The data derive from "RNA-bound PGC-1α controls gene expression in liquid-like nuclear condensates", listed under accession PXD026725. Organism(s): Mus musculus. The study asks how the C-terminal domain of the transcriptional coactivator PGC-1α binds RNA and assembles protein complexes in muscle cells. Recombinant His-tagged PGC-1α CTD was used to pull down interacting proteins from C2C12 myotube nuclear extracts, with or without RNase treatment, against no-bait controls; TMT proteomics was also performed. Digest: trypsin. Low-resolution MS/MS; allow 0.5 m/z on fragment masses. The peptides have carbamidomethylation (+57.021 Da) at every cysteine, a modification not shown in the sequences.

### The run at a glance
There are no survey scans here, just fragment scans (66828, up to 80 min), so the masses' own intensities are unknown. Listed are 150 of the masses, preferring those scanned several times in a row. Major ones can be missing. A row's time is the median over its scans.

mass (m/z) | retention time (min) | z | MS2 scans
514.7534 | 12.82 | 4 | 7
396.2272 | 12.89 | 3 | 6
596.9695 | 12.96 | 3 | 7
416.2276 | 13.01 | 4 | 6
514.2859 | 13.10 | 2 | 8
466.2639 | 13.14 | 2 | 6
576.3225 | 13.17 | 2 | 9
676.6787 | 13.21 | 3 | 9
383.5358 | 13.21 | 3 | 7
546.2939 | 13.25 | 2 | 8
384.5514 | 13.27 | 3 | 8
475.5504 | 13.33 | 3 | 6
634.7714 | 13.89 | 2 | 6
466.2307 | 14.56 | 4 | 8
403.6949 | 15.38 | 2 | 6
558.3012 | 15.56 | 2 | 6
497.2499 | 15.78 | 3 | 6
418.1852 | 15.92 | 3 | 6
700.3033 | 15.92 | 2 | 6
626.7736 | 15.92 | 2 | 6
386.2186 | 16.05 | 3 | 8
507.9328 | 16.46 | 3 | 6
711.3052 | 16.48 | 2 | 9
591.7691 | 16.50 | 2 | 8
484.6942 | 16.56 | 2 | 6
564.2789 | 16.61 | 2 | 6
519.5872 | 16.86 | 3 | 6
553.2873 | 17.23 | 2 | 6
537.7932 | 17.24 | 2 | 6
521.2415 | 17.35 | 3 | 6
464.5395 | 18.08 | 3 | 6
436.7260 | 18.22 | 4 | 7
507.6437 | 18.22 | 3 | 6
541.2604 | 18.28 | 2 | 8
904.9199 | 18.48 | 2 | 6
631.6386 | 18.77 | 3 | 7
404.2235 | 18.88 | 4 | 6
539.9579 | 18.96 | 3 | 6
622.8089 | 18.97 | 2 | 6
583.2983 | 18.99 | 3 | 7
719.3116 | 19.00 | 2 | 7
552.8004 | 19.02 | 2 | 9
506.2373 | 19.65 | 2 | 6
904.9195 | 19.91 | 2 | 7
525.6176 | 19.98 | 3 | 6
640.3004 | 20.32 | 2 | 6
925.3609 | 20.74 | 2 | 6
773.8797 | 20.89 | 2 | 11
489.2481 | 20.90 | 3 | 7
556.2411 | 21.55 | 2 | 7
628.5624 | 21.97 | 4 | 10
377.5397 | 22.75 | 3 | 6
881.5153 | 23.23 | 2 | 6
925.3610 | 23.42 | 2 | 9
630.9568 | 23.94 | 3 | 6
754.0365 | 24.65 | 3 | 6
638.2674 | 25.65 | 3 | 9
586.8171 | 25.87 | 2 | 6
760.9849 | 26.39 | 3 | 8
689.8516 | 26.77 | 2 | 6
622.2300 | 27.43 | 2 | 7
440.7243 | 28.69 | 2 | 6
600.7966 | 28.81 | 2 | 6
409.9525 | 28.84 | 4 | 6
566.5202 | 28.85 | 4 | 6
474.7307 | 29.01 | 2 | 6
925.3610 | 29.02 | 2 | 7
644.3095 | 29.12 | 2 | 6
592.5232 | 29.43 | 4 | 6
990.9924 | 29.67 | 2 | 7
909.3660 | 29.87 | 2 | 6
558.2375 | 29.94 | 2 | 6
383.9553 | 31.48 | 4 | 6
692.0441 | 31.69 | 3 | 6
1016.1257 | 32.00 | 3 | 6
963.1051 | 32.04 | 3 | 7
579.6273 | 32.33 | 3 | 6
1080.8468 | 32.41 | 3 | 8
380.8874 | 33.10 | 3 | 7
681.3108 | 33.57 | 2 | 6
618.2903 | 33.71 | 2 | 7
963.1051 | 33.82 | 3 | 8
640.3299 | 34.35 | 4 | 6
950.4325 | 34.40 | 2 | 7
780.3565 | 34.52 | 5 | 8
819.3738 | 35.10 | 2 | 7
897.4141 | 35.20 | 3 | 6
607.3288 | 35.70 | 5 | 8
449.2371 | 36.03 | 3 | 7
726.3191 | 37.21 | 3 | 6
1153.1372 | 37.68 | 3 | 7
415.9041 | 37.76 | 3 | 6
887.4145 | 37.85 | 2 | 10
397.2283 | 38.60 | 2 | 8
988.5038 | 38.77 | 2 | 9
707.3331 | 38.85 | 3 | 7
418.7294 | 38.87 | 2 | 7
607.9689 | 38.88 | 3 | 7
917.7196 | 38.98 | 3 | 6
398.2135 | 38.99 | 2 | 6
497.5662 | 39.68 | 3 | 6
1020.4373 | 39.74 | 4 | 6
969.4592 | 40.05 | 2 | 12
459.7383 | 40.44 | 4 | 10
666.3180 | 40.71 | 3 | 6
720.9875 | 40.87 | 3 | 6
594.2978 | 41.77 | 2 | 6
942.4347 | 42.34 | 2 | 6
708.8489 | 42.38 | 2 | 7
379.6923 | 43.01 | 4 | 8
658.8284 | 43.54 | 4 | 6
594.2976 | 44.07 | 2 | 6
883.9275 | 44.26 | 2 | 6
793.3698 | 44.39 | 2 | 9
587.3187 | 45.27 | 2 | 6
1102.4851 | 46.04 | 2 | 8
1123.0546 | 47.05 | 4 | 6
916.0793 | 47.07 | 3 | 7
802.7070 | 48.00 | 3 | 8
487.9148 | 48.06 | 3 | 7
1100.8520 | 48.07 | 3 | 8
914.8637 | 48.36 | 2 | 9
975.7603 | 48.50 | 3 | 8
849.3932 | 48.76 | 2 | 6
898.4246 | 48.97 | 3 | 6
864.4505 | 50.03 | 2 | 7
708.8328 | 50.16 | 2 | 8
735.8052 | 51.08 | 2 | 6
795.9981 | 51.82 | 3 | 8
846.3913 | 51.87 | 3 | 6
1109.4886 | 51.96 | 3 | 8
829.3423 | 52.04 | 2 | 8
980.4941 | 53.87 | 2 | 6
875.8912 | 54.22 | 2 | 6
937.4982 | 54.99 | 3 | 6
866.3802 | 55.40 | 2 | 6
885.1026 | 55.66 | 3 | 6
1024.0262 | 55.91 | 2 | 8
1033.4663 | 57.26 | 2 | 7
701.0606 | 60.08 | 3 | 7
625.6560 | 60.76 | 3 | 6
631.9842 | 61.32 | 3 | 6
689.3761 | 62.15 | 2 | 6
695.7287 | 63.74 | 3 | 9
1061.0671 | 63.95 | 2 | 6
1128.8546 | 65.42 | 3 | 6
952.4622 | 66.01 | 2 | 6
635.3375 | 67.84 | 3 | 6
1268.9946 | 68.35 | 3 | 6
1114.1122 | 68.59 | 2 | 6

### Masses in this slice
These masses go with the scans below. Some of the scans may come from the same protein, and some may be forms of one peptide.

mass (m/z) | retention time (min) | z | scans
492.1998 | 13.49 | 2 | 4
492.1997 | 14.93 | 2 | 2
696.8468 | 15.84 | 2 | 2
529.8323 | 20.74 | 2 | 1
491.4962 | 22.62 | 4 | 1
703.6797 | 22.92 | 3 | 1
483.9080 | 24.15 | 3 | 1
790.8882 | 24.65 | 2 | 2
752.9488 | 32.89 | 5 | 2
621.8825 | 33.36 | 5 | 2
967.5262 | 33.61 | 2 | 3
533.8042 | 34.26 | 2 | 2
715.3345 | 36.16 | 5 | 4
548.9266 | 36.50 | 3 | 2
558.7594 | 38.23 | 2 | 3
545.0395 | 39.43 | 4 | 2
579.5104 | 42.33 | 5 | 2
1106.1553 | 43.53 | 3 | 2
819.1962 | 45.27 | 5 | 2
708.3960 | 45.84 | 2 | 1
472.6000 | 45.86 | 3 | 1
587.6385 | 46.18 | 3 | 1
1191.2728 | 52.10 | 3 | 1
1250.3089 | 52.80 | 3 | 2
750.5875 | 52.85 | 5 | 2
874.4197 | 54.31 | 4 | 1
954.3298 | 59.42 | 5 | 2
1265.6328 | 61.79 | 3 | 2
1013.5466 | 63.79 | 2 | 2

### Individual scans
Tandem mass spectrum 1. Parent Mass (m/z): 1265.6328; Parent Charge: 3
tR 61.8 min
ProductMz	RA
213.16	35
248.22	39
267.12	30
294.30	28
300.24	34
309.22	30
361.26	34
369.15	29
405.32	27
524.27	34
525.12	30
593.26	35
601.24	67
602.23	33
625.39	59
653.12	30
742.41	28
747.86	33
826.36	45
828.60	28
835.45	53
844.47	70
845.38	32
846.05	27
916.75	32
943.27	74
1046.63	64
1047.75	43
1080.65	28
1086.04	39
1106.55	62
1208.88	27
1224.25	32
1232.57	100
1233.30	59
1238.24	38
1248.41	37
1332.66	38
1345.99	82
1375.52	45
Ions assigned:
248.22 y2
361.26 y3
524.27 y4
625.39 y5
835.45 y7
1046.63 y9
1232.57 y23++
1233.30 y33+++
213.16 b2
300.24 b3
601.24 b5
844.47 b7
1106.55 b9
1332.66 b11
1375.52 b25++
826.36 b7-H2O
602.23 b5 isotope
845.38 b7 isotope
1047.75 y9 isotope
Best match: PDSWDKDVYPEPPSRTPAPSPQTSLPNPITYLTK [highly likely]
Protein: NADH dehydrogenase [ubiquinone] 1 beta subcomplex subunit 10 (Ndufb10, Q9DCS9)

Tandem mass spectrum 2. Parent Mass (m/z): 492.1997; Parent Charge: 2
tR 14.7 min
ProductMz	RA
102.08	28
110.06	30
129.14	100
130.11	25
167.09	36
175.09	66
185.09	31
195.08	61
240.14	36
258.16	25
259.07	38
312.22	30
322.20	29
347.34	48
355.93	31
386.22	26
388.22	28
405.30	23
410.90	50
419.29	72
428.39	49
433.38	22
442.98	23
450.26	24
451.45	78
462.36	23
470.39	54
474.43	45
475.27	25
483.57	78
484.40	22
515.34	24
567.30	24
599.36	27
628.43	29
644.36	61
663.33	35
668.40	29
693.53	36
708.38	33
Ions assigned:
175.09 y1
322.20 y2
450.26 y3
258.16 b2
405.30 b3
240.14 b2-H2O
388.22 b3-NH3
102.08 a1
483.57 precursor-H2O++
Best match: EQM(ox)EQM(ox)R [almost certain]
Protein: Cingulin-like protein 1 (Cgnl1, Q6AW69)

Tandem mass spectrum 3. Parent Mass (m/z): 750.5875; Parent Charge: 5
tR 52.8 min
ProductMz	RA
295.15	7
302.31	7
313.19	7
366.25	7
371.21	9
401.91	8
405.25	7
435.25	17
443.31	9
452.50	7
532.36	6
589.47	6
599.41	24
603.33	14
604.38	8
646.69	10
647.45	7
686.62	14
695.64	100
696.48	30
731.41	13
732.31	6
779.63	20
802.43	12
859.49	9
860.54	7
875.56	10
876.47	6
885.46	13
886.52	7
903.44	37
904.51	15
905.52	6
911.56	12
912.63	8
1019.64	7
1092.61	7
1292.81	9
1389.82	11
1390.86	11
Ions assigned:
371.21 y3
1292.81 y12
1389.82 y13
695.64 y13++
779.63 y15++
435.25 b3
532.36 b4
603.33 b5
731.41 b6
366.25 b6++
802.43 b7
401.91 b7++
903.44 b8
452.50 b8++
885.46 b8-H2O
443.31 b8-H2O++
875.56 a8
732.31 b6 isotope
904.51 b8 isotope
1390.86 y13 isotope
Best match: RYDPAQATPPPPPLPSQYSQPAPPLSSSSLHIHSK [highly likely]
Protein: Tight junction protein 1 (Tjp1, P39447)

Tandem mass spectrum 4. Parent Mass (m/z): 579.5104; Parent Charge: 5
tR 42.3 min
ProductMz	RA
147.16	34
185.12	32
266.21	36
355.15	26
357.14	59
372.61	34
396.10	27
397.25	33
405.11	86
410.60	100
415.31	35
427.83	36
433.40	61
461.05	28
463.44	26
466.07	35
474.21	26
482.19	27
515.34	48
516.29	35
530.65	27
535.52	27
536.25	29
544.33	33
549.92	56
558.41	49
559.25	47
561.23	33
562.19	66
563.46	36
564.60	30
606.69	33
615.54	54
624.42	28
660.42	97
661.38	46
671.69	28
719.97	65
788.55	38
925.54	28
Ions assigned:
147.16 y1
660.42 y6
788.55 y7
925.54 y8
463.44 y8++
719.97 y13++
558.41 b9++
615.54 b10++
624.42 b16+++
474.21 b4-H2O
563.46 y5 or y10++
661.38 y6 isotope
Best match: KFESPKFNHNLLPSETVHKPELSSK [highly likely]
Protein: Tight junction protein 1 (Tjp1, P39447)

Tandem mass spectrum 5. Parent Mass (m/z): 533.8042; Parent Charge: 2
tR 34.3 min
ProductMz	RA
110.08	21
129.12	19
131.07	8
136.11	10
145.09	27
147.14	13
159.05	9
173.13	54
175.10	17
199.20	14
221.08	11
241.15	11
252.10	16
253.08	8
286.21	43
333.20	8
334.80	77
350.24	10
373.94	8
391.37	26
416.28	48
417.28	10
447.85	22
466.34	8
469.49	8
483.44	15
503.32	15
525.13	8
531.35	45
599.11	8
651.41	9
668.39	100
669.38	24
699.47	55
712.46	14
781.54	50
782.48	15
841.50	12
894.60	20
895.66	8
Ions assigned:
175.10 y1
416.28 y4
531.35 y5
668.39 y6
334.80 y6++
781.54 y7
391.37 y7++
894.60 y8
447.85 y8++
483.44 y9++
173.13 b2
286.21 b3
651.41 b6
145.09 a2
525.13 precursor-H2O++
110.08 imm H
417.28 y4 isotope
669.38 y6 isotope
782.48 y7 isotope
895.66 y8 isotope
Best match: TALIHDGLAR [almost certain]
Protein: Small ribosomal subunit protein eS12 (Rps12, P63323)

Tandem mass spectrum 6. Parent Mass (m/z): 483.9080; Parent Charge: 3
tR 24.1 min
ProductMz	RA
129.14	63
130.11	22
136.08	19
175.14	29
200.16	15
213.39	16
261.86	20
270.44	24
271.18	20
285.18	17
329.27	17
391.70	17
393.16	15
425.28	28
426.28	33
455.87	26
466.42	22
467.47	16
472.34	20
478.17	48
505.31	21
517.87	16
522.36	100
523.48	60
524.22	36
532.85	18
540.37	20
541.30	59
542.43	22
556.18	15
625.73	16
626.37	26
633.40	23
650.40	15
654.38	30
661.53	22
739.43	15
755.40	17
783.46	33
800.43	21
Ions assigned:
175.14 y1
425.28 y3
522.36 y4
261.86 y4++
650.40 y5
625.73 y10++
661.53 y11++
200.16 b2
800.43 b7
633.40 y5-NH3
426.28 b4-NH3
540.37 b5-H2O
541.30 b5-NH3
391.70 b7-H2O++
455.87 b8-H2O++
213.39 y3++ or b4-H2O++
478.17 precursor-H2O+++
136.08 imm Y
542.43 b5-NH3 isotope
Best match: QASRDLEQPSYR [almost certain]
Protein: Tight junction protein 1 (Tjp1, P39447)

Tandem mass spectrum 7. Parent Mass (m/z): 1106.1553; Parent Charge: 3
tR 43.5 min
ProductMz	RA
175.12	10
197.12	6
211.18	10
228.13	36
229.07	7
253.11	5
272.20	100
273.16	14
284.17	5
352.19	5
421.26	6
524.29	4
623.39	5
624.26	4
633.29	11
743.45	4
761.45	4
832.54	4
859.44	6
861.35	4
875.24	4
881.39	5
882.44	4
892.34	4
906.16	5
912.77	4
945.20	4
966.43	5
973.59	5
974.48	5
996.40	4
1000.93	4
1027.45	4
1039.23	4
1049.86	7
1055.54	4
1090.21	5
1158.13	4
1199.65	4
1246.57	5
Ions assigned:
175.12 y1
272.20 y2
524.29 y4
623.39 y5
881.39 y7
996.40 y8
1246.57 y10
228.13 b2
761.45 b7
973.59 b9
1199.65 b11
211.18 b2-NH3
421.26 b4-NH3
743.45 b7-H2O
Best match: VQIPVSHPDPEPVSDNEDDSYDEEVHDPR [highly likely]
Protein: Tight junction protein 1 (Tjp1, P39447)

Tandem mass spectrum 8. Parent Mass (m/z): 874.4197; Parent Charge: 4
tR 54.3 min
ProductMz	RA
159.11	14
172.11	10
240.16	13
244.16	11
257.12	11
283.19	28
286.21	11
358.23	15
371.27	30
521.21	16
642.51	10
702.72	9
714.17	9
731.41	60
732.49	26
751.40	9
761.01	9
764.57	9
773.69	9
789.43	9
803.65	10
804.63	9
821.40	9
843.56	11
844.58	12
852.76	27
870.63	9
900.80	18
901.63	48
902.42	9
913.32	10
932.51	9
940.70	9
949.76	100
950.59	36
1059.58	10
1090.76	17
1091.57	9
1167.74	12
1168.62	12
Ions assigned:
244.16 y2
358.23 y4
521.21 y5
731.41 y7
844.58 y8
949.76 y17++
1090.76 y20++
172.11 b3
286.21 b5
283.19 y3-H2O
940.70 y17-H2O++
913.32 b11-H2O
371.27 a6
1059.58 b12 or b31-H2O+++
159.11 imm W
732.49 y7 isotope
Best match: GGGGGISDSGWQQQPGQPPPHSTWNHLPLYGGPK [highly likely]
Protein: Mitotic deacetylase associated SANT domain protein (Mideas, E9Q2I4)

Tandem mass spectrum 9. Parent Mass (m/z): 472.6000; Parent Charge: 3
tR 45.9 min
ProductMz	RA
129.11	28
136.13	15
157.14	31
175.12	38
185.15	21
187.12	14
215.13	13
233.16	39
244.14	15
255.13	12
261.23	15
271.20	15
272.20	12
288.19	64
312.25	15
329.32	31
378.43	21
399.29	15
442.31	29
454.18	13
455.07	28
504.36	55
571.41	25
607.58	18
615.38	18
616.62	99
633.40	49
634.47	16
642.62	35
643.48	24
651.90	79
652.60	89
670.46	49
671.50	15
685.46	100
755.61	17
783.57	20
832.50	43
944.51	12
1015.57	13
Ions assigned:
175.12 y1
288.19 y2
504.36 y4
633.40 y5
616.62 y10++
651.90 y11++
185.15 b2
670.46 b6
783.57 b7
271.20 y2-NH3
399.29 y3-H2O
615.38 y5-H2O
944.51 y8-H2O
607.58 y10-H2O++
157.14 y1-H2O or a2
634.47 y5 isotope
671.50 b6 isotope
Best match: LAIRESIESEIR [almost certain]
Protein: Transitional endoplasmic reticulum ATPase (Vcp, Q01853)

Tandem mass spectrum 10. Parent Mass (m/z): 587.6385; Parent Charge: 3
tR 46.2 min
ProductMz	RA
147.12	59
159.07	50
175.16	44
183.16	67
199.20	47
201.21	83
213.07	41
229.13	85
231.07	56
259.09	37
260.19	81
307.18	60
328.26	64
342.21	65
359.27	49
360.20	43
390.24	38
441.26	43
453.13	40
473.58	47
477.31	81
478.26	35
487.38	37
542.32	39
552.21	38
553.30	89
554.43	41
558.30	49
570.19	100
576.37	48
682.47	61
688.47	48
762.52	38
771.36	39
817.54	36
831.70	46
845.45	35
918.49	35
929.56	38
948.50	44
Ions assigned:
147.12 y1
307.18 y2
477.31 y4
576.37 y5
762.52 y6
948.50 y8
831.70 y14++
558.30 y5-H2O
159.07 imm W
478.26 y4 isotope
Best match: VDDNKKLGEWVGLCK [almost certain]
Protein: Small ribosomal subunit protein eS12 (Rps12, P63323)

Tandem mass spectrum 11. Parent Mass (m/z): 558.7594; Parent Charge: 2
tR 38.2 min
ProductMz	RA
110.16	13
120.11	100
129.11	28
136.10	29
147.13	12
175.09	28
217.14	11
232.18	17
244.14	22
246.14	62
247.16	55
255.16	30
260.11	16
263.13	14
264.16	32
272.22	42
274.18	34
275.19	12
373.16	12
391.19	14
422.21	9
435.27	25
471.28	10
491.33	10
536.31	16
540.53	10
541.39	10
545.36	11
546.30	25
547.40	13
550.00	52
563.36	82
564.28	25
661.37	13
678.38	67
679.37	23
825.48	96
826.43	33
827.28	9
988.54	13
Ions assigned:
175.09 y1
272.22 y2
435.27 y3
563.36 y4
678.38 y5
825.48 y6
988.54 y7
255.16 y2-NH3
545.36 y4-H2O
546.30 y4-NH3
661.37 y5-NH3
274.18 b2-H2O
422.21 b3-NH3
536.31 b4-H2O
264.16 a2
550.00 precursor-H2O++
120.11 imm F
136.10 imm Y
564.28 y4 isotope
679.37 y5 isotope
826.43 y6 isotope
Best match: QYFDQYPR [almost certain]
Protein: Tight junction protein 1 (Tjp1, P39447)

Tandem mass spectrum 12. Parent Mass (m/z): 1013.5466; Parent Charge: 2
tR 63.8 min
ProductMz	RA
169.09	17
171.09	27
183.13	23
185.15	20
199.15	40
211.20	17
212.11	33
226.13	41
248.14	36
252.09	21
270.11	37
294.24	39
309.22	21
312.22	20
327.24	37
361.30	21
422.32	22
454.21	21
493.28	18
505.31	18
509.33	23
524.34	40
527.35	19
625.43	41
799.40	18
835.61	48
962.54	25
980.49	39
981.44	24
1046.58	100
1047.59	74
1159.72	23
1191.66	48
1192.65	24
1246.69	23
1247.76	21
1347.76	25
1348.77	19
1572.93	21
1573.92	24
Relative to scan 1, this peptide measures about 1768.80 Da lighter. The peaks in common include that scan's y2, y3, y4, y5, y7 and y9.
Ions assigned:
248.14 y2
361.30 y3
524.34 y4
625.43 y5
835.61 y7
1046.58 y9
1159.72 y10
1246.69 y11
1347.76 y12
1572.93 y14
199.15 b2
270.11 b3
454.21 b5
980.49 b10
1191.66 b12
252.09 b3-H2O
962.54 b10-H2O
171.09 a2
981.44 b10 isotope
1047.59 y9 isotope
1192.65 b12 isotope
1247.76 y11 isotope
1348.77 y12 isotope
1573.92 y14 isotope
Best match: TPAPSPQTSLPNPITYLTK [almost certain]
Protein: NADH dehydrogenase [ubiquinone] 1 beta subcomplex subunit 10 (Ndufb10, Q9DCS9)

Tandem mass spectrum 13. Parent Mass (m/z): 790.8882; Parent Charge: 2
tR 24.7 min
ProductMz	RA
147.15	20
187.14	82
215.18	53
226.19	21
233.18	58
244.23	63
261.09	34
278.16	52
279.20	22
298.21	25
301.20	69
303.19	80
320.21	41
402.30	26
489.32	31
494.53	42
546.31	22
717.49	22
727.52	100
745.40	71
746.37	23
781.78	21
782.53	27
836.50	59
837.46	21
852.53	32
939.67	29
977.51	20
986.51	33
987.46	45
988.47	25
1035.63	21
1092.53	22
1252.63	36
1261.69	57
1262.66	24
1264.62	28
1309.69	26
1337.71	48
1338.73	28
Ions assigned:
147.15 y1
244.23 y2
301.20 y3
402.30 y4
489.32 y5
836.50 y8
1035.63 y10
1261.69 y12
320.21 b2
546.31 b4
745.40 b6
1092.53 b9
1337.71 b12
226.19 y2-H2O
303.19 b2-NH3
717.49 a6
977.51 a8
1309.69 a12
781.78 precursor-H2O++
746.37 b6 isotope
837.46 y8 isotope
1338.73 b12 isotope
Best match: YRPEAQPYSSTGPK [almost certain]
Protein: Tight junction protein 1 (Tjp1, P39447)

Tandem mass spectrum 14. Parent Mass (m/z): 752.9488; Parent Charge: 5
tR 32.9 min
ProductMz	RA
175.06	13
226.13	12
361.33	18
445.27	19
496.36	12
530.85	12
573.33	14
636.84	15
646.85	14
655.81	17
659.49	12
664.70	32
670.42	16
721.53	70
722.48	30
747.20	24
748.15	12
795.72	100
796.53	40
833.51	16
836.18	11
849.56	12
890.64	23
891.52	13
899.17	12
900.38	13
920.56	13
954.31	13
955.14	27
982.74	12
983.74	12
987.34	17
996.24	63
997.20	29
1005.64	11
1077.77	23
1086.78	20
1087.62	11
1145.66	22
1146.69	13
Ions assigned:
496.36 y4
721.53 y6
361.33 y6++
849.56 y7
920.56 y8
1145.66 y10
573.33 y10++
747.20 y13++
795.72 y14++
900.38 b8
987.34 b9
833.51 b15++
890.64 b16++
954.31 b17++
636.84 b17+++
1086.78 b19++
982.74 y17-H2O++
996.24 b18-H2O++
1077.77 b19-H2O++
175.06 b2 or y1
722.48 y6 isotope
1146.69 y10 isotope
Best match: SSEPVREDSSGMHHENQTYPPYSPQAQPQAIHR [highly likely]
Protein: Tight junction protein 1 (Tjp1, P39447)

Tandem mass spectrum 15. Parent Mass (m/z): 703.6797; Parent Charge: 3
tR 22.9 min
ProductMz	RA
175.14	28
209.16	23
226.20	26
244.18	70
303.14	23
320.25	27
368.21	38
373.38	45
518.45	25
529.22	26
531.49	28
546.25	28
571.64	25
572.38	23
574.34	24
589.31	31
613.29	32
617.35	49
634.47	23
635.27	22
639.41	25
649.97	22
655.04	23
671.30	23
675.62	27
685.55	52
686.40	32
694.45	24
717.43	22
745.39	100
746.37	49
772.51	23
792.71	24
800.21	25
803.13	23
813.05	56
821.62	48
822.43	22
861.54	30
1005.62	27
Relative to scan 13, this peptide measures about 528.26 Da heavier. Shared peaks include scan 13's b2, b4, b6 and y2. Shifted by that mass: scan 13's y1 to 675.62 (y6 here).
Ions assigned:
244.18 y2
373.38 y3
675.62 y6
772.51 y7
634.47 y12++
320.25 b2
209.16 b3++
546.25 b4
617.35 b5
745.39 b6
1005.62 b8
226.20 y2-H2O
303.14 b2-NH3
717.43 a6
529.22 b4-NH3 or y5-H2O
746.37 b6 isotope
Best match: YRPEAQPYSSTGPKSSEPK [almost certain]
Protein: Tight junction protein 1 (Tjp1, P39447)

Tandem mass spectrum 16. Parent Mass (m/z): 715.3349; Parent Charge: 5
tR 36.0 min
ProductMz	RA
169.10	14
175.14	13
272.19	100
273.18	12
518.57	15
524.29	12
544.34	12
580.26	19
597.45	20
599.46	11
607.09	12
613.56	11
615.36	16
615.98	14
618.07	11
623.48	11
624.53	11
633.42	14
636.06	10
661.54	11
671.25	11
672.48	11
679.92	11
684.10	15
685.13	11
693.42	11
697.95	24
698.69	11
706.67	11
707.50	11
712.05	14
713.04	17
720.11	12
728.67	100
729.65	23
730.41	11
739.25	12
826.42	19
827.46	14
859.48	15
Against scan 7, the neutral mass is about 256.19 Da heavier. Shared peaks include that scan's y1, y2, y4 and y5.
Ions assigned:
175.14 y1
272.19 y2
524.29 y4
623.48 y5
597.45 b5
615.36 b11++
728.67 b13++
826.42 b15++
712.05 precursor-H2O^5
Best match: KKVQIPVSHPDPEPVSDNEDDSYDEEVHDPR [highly likely]
Protein: Tight junction protein 1 (Tjp1, P39447)

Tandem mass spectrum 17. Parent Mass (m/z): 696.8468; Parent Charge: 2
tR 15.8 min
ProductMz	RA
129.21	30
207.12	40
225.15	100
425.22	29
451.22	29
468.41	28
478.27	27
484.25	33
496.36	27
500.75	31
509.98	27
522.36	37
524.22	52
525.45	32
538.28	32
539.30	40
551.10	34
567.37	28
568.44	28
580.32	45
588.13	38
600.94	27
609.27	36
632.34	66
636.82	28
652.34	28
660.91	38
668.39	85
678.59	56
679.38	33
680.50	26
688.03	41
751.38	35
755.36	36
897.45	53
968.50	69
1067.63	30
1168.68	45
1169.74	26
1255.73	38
Ions assigned:
484.25 y4
668.39 y6
755.36 y7
897.45 y9
968.50 y10
1067.63 y11
1168.68 y12
1255.73 y13
225.15 b2
425.22 b4
496.36 b5
567.37 b6
129.21 y1-H2O
207.12 b2-H2O
478.27 b5-H2O
468.41 a5
539.30 a6
688.03 precursor-H2O++
1169.74 y12 isotope
Best match: HSTVAAASPSHEAK [almost certain]
Protein: Acyl-CoA dehydrogenase family member 10 (Acad10, Q8K370)

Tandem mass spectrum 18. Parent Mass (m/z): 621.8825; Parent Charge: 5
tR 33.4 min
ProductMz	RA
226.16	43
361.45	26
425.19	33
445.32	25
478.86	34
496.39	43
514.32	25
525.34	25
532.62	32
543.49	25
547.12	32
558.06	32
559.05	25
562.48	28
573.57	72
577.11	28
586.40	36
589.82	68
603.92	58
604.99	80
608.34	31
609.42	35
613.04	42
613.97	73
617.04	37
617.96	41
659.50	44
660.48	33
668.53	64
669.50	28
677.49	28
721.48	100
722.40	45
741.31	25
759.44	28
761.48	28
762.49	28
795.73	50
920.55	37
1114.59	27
Compared with scan 14, this peptide measures about 655.33 Da lighter. The peaks in common include that scan's y4, y6, y6++, y8, y10++ and y14++.
Ions assigned:
425.19 y3
496.39 y4
721.48 y6
361.45 y6++
920.55 y8
573.57 y10++
617.04 y11++
795.73 y14++
677.49 b12++
722.40 y6 isotope
Best match: EDSSGMHHENQTYPPYSPQAQPQAIHR [highly likely]
Protein: Tight junction protein 1 (Tjp1, P39447)

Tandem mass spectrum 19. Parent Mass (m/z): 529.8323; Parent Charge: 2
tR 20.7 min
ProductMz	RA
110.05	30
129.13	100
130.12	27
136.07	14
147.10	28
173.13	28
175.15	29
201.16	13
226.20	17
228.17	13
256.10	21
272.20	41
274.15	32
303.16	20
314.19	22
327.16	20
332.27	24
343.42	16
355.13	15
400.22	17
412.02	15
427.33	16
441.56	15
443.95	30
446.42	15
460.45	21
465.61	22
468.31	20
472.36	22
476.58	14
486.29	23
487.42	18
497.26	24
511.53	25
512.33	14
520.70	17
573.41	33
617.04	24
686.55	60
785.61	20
Ions assigned:
147.10 y1
332.27 y3
460.45 y4
573.41 y5
686.55 y6
785.61 y7
443.95 y8++
173.13 b2
274.15 b3
486.29 b5
129.13 y1-H2O
314.19 y3-H2O
256.10 b3-H2O
355.13 b4-H2O
468.31 b5-H2O
Best match: GDTVLLKGKK [almost certain]
Protein: Transitional endoplasmic reticulum ATPase (Vcp, Q01853)

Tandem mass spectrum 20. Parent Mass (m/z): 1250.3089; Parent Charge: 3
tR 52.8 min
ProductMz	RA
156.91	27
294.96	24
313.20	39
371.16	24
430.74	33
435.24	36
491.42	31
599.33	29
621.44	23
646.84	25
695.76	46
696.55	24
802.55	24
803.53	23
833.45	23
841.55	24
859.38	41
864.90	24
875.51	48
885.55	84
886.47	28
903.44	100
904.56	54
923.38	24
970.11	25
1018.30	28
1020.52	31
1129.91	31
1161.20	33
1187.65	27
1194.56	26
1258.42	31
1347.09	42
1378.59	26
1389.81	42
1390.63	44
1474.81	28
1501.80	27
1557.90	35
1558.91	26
The same neutral mass as scan 3, in a different charge state and at about the same time. Shared peaks include scan 3's b3, b7, b8, y3, y13 and y13++.
Ions assigned:
371.16 y3
621.44 y5
1389.81 y13
695.76 y13++
1557.90 y15
435.24 b3
802.55 b7
903.44 b8
1194.56 b11
1501.80 b14
875.51 a8
904.56 b8 isotope
1390.63 y13 isotope
1558.91 y15 isotope
Best match: RYDPAQATPPPPPLPSQYSQPAPPLSSSSLHIHSK [highly likely]
Protein: Tight junction protein 1 (Tjp1, P39447)

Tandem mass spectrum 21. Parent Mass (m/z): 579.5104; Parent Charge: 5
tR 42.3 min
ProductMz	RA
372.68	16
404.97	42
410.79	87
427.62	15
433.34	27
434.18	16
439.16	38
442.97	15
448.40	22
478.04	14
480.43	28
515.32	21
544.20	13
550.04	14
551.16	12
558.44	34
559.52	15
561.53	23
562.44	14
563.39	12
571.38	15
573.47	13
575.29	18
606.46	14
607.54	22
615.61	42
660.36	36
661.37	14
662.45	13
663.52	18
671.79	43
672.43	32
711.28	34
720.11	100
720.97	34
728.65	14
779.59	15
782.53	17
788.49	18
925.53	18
The same precursor as scan 4 and at about the same time. The peaks in common include scan 4's b9++, b10++, y6, y7, y8 and y13++.
Ions assigned:
660.36 y6
788.49 y7
925.53 y8
720.11 y13++
558.44 b9++
615.61 b10++
728.65 b12++
571.38 b5-H2O
671.79 y12++ or b11++
661.37 y6 isotope
Best match: KFESPKFNHNLLPSETVHKPELSSK [highly likely]
Protein: Tight junction protein 1 (Tjp1, P39447)

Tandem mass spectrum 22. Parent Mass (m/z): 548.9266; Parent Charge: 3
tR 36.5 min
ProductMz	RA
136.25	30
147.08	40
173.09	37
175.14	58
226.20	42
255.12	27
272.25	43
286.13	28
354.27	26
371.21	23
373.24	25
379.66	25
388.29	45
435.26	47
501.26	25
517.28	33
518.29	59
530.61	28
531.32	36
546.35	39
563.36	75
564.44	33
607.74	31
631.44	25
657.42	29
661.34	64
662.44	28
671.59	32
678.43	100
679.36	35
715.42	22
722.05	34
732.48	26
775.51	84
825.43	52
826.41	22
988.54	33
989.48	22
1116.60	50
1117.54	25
Relative to scan 11, the neutral mass is about 528.25 Da heavier. Recurring here: that scan's y2, y3, y4, y5, y6 and y7.
Ions assigned:
272.25 y2
435.26 y3
563.36 y4
678.43 y5
825.43 y6
988.54 y7
1116.60 y8
671.59 y10++
657.42 b6
255.12 y2-NH3
546.35 y4-NH3
286.13 b3-H2O
147.08 a2
373.24 a4
501.26 a5
175.14 b2 or y1
136.25 imm Y
564.44 y4 isotope
679.36 y5 isotope
826.41 y6 isotope
989.48 y7 isotope
1117.54 y8 isotope
Best match: SSEPKQYFDQYPR [almost certain]
Protein: Tight junction protein 1 (Tjp1, P39447)

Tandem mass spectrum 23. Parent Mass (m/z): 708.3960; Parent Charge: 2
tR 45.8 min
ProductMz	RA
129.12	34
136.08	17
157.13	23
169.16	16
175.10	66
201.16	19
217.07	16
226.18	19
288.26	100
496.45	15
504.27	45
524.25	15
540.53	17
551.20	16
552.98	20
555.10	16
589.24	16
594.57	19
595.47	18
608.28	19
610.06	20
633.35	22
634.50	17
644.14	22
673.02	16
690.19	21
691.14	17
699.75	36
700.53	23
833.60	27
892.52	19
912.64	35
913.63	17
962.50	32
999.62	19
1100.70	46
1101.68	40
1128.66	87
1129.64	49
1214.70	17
The same neutral mass as scan 9, in a different charge state and at about the same time. Recurring here: that scan's y1, y2, y4 and y5.
Ions assigned:
175.10 y1
288.26 y2
504.27 y4
633.35 y5
833.60 y7
962.50 y8
912.64 b8
999.62 b9
1128.66 b10
1214.70 y10-NH3
157.13 y1-H2O or a2
699.75 precursor-H2O++
913.63 b8 isotope
1129.64 b10 isotope
Best match: LAIRESIESEIR [almost certain]
Protein: Transitional endoplasmic reticulum ATPase (Vcp, Q01853)

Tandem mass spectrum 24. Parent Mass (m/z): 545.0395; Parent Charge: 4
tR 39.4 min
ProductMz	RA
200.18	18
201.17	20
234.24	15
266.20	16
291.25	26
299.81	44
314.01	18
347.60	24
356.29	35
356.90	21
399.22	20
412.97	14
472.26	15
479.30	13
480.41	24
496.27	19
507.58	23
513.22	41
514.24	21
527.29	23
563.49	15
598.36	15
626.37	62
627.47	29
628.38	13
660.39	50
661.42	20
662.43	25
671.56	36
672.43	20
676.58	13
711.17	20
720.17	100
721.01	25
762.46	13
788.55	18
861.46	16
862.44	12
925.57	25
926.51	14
Against scan 4, the neutral mass is about 716.39 Da lighter. The peaks in common include scan 4's y6, y7, y8 and y13++. Shifted by that mass, divided by the ion's charge: that scan's b9++ to 200.18 (b3++ here).
Ions assigned:
234.24 y2
660.39 y6
788.55 y7
925.57 y8
671.56 y12++
720.17 y13++
480.41 y13+++
399.22 b3
200.18 b3++
513.22 b4
626.37 b5
662.43 y12-H2O++
496.27 b4-NH3
598.36 a5
563.49 y10++ or y5
627.47 b5 isotope
661.42 y6 isotope
926.51 y8 isotope
Best match: FNHNLLPSETVHKPELSSK [almost certain]
Protein: Tight junction protein 1 (Tjp1, P39447)

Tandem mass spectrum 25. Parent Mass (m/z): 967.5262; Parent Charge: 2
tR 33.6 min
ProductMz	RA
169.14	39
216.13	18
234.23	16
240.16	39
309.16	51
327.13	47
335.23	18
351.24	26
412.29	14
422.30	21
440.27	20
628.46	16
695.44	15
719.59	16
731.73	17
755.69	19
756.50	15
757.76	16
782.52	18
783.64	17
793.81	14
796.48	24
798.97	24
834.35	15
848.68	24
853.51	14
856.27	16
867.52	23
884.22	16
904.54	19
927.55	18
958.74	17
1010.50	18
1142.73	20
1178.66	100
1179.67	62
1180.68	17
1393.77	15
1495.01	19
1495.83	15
Ions assigned: none
Best match: no peptide assigned

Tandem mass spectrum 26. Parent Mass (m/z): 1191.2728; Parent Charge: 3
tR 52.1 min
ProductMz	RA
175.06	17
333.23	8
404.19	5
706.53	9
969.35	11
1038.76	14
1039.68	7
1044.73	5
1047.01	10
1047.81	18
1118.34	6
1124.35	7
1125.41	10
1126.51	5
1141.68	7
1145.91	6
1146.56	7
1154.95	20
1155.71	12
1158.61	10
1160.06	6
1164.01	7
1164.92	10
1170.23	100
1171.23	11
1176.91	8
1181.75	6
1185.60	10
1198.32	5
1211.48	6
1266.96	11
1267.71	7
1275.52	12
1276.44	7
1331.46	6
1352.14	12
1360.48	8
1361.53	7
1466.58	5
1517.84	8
Ions assigned: none
Best match: unknown

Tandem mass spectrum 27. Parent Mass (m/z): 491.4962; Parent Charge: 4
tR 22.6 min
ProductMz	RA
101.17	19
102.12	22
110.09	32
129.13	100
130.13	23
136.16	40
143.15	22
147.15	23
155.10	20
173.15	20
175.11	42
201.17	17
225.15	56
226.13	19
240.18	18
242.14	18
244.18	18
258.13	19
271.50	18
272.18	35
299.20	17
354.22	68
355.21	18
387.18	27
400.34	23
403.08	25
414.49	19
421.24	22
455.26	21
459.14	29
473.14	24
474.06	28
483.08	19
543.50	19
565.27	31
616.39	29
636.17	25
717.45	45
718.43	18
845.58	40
Ions assigned:
175.11 y1
272.18 y2
400.34 y3
616.39 y5
717.45 y6
845.58 y7
225.15 b2
354.22 b3
565.27 b5
636.17 b6
110.09 imm H
355.21 b3 isotope
718.43 y6 isotope
Best match: SHEPNAPGSAGIQTSEKPR [almost certain]
Protein: Mitotic deacetylase associated SANT domain protein (Mideas, E9Q2I4)

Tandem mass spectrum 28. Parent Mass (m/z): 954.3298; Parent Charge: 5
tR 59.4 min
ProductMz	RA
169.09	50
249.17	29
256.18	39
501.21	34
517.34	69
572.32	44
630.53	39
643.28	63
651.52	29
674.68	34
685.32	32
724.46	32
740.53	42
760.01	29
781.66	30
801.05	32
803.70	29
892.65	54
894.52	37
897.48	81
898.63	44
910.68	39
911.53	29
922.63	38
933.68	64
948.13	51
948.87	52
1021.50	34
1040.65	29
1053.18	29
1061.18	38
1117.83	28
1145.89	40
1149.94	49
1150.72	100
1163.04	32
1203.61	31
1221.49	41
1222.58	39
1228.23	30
Ions assigned: none
Best match: unknown

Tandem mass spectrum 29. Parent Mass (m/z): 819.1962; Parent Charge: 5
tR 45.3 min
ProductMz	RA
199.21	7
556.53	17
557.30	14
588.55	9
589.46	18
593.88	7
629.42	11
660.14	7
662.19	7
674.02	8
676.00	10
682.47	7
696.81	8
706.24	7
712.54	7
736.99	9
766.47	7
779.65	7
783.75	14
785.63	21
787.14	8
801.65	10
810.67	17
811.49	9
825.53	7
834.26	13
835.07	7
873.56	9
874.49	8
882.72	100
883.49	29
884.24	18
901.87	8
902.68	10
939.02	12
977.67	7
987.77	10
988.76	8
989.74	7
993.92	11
Ions assigned:
629.42 y11++
736.99 y13++
785.63 y14++
882.72 y16++
Best match: GAQGEGNSVSLDFQNSYM(ox)SKPDPPPSQSKPATFRPPTR [about even]
Protein: Tight junction protein 1 (Tjp1, P39447), if the peptide is right

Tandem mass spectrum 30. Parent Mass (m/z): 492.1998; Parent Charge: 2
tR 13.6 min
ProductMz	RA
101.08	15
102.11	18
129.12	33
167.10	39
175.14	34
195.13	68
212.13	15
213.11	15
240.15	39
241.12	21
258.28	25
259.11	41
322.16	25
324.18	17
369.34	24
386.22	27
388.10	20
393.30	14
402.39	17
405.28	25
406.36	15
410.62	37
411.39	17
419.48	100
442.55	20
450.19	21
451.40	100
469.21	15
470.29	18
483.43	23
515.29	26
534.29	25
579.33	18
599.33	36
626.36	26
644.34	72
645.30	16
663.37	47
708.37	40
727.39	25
Same precursor as scan 2. Shared peaks include that scan's b2, b3, y1, y2 and y3.
Ions assigned:
175.14 y1
322.16 y2
450.19 y3
579.33 y4
258.28 b2
405.28 b3
534.29 b4
240.15 b2-H2O
388.10 b3-NH3
644.34 b5-H2O
102.11 a1
483.43 precursor-H2O++
Best match: EQM(ox)EQM(ox)R [almost certain]
Protein: Cingulin-like protein 1 (Cgnl1, Q6AW69)

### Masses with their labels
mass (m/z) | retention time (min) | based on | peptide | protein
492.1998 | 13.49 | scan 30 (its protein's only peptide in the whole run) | EQM(ox)EQM(ox)R | Cgnl1 (rests on one peptide)
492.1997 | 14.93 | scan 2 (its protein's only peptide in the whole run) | EQM(ox)EQM(ox)R | Cgnl1 (rests on one peptide)
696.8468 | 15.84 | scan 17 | HSTVAAASPSHEAK | Acad10
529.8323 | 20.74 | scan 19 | GDTVLLKGKK | Vcp
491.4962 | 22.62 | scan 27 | SHEPNAPGSAGIQTSEKPR | Mideas
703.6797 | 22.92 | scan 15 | YRPEAQPYSSTGPKSSEPK | Tjp1
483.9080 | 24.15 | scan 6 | QASRDLEQPSYR | Tjp1
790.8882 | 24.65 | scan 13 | YRPEAQPYSSTGPK | Tjp1
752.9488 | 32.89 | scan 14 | SSEPVREDSSGMHHENQTYPPYSPQAQPQAIHR | Tjp1
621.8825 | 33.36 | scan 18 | EDSSGMHHENQTYPPYSPQAQPQAIHR | Tjp1
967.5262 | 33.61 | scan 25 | unknown | -
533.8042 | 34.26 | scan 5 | TALIHDGLAR | Rps12
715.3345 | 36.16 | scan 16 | KKVQIPVSHPDPEPVSDNEDDSYDEEVHDPR | Tjp1
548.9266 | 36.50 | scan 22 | SSEPKQYFDQYPR | Tjp1
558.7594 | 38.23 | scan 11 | QYFDQYPR | Tjp1
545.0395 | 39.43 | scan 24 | FNHNLLPSETVHKPELSSK | Tjp1
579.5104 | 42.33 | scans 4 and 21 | KFESPKFNHNLLPSETVHKPELSSK | Tjp1
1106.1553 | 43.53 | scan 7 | VQIPVSHPDPEPVSDNEDDSYDEEVHDPR | Tjp1
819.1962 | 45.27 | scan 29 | GAQGEGNSVSLDFQNSYM(ox)SKPDPPPSQSKPATFRPPTR (uncertain) | Tjp1, if the peptide is right
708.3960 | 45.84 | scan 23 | LAIRESIESEIR | Vcp
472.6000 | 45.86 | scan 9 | LAIRESIESEIR | Vcp
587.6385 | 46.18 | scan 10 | VDDNKKLGEWVGLCK | Rps12
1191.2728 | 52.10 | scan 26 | unknown | -
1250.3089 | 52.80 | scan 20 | RYDPAQATPPPPPLPSQYSQPAPPLSSSSLHIHSK | Tjp1
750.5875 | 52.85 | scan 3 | RYDPAQATPPPPPLPSQYSQPAPPLSSSSLHIHSK | Tjp1
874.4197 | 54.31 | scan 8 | GGGGGISDSGWQQQPGQPPPHSTWNHLPLYGGPK | Mideas
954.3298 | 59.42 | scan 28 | unknown | -
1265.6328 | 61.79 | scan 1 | PDSWDKDVYPEPPSRTPAPSPQTSLPNPITYLTK | Ndufb10
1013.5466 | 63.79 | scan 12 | TPAPSPQTSLPNPITYLTK | Ndufb10

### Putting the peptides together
- Scans 1 and 12: 2 peptides of NADH dehydrogenase [ubiquinone] 1 beta subcomplex subunit 10 (Ndufb10, Q9DCS9). These scans cover residues 2-35 of its 176 residues.
- Scans 3, 4, 6, 7, 11, 13, 14, 15, 16, 18, 20, 21, 22 and 24: 12 peptides of Tight junction protein 1 (Tjp1, P39447). These scans cover residues 110-140, 877-909, 1049-1060, 1170-1196, 1416-1450 and 1539-1563 of its 1745 residues. Scan 29 may belong here too.
- Scans 5 and 10: 2 peptides of Small ribosomal subunit protein eS12 (Rps12, P63323). These scans cover residues 24-33 and 79-93 of its 132 residues.
- Scans 8 and 27: 2 peptides of Mitotic deacetylase associated SANT domain protein (Mideas, E9Q2I4). These scans cover residues 113-146 and 980-998 of its 1089 residues.
- Scans 9, 19 and 23: 2 peptides of Transitional endoplasmic reticulum ATPase (Vcp, Q01853). These scans cover residues 54-63 and 697-708 of its 806 residues.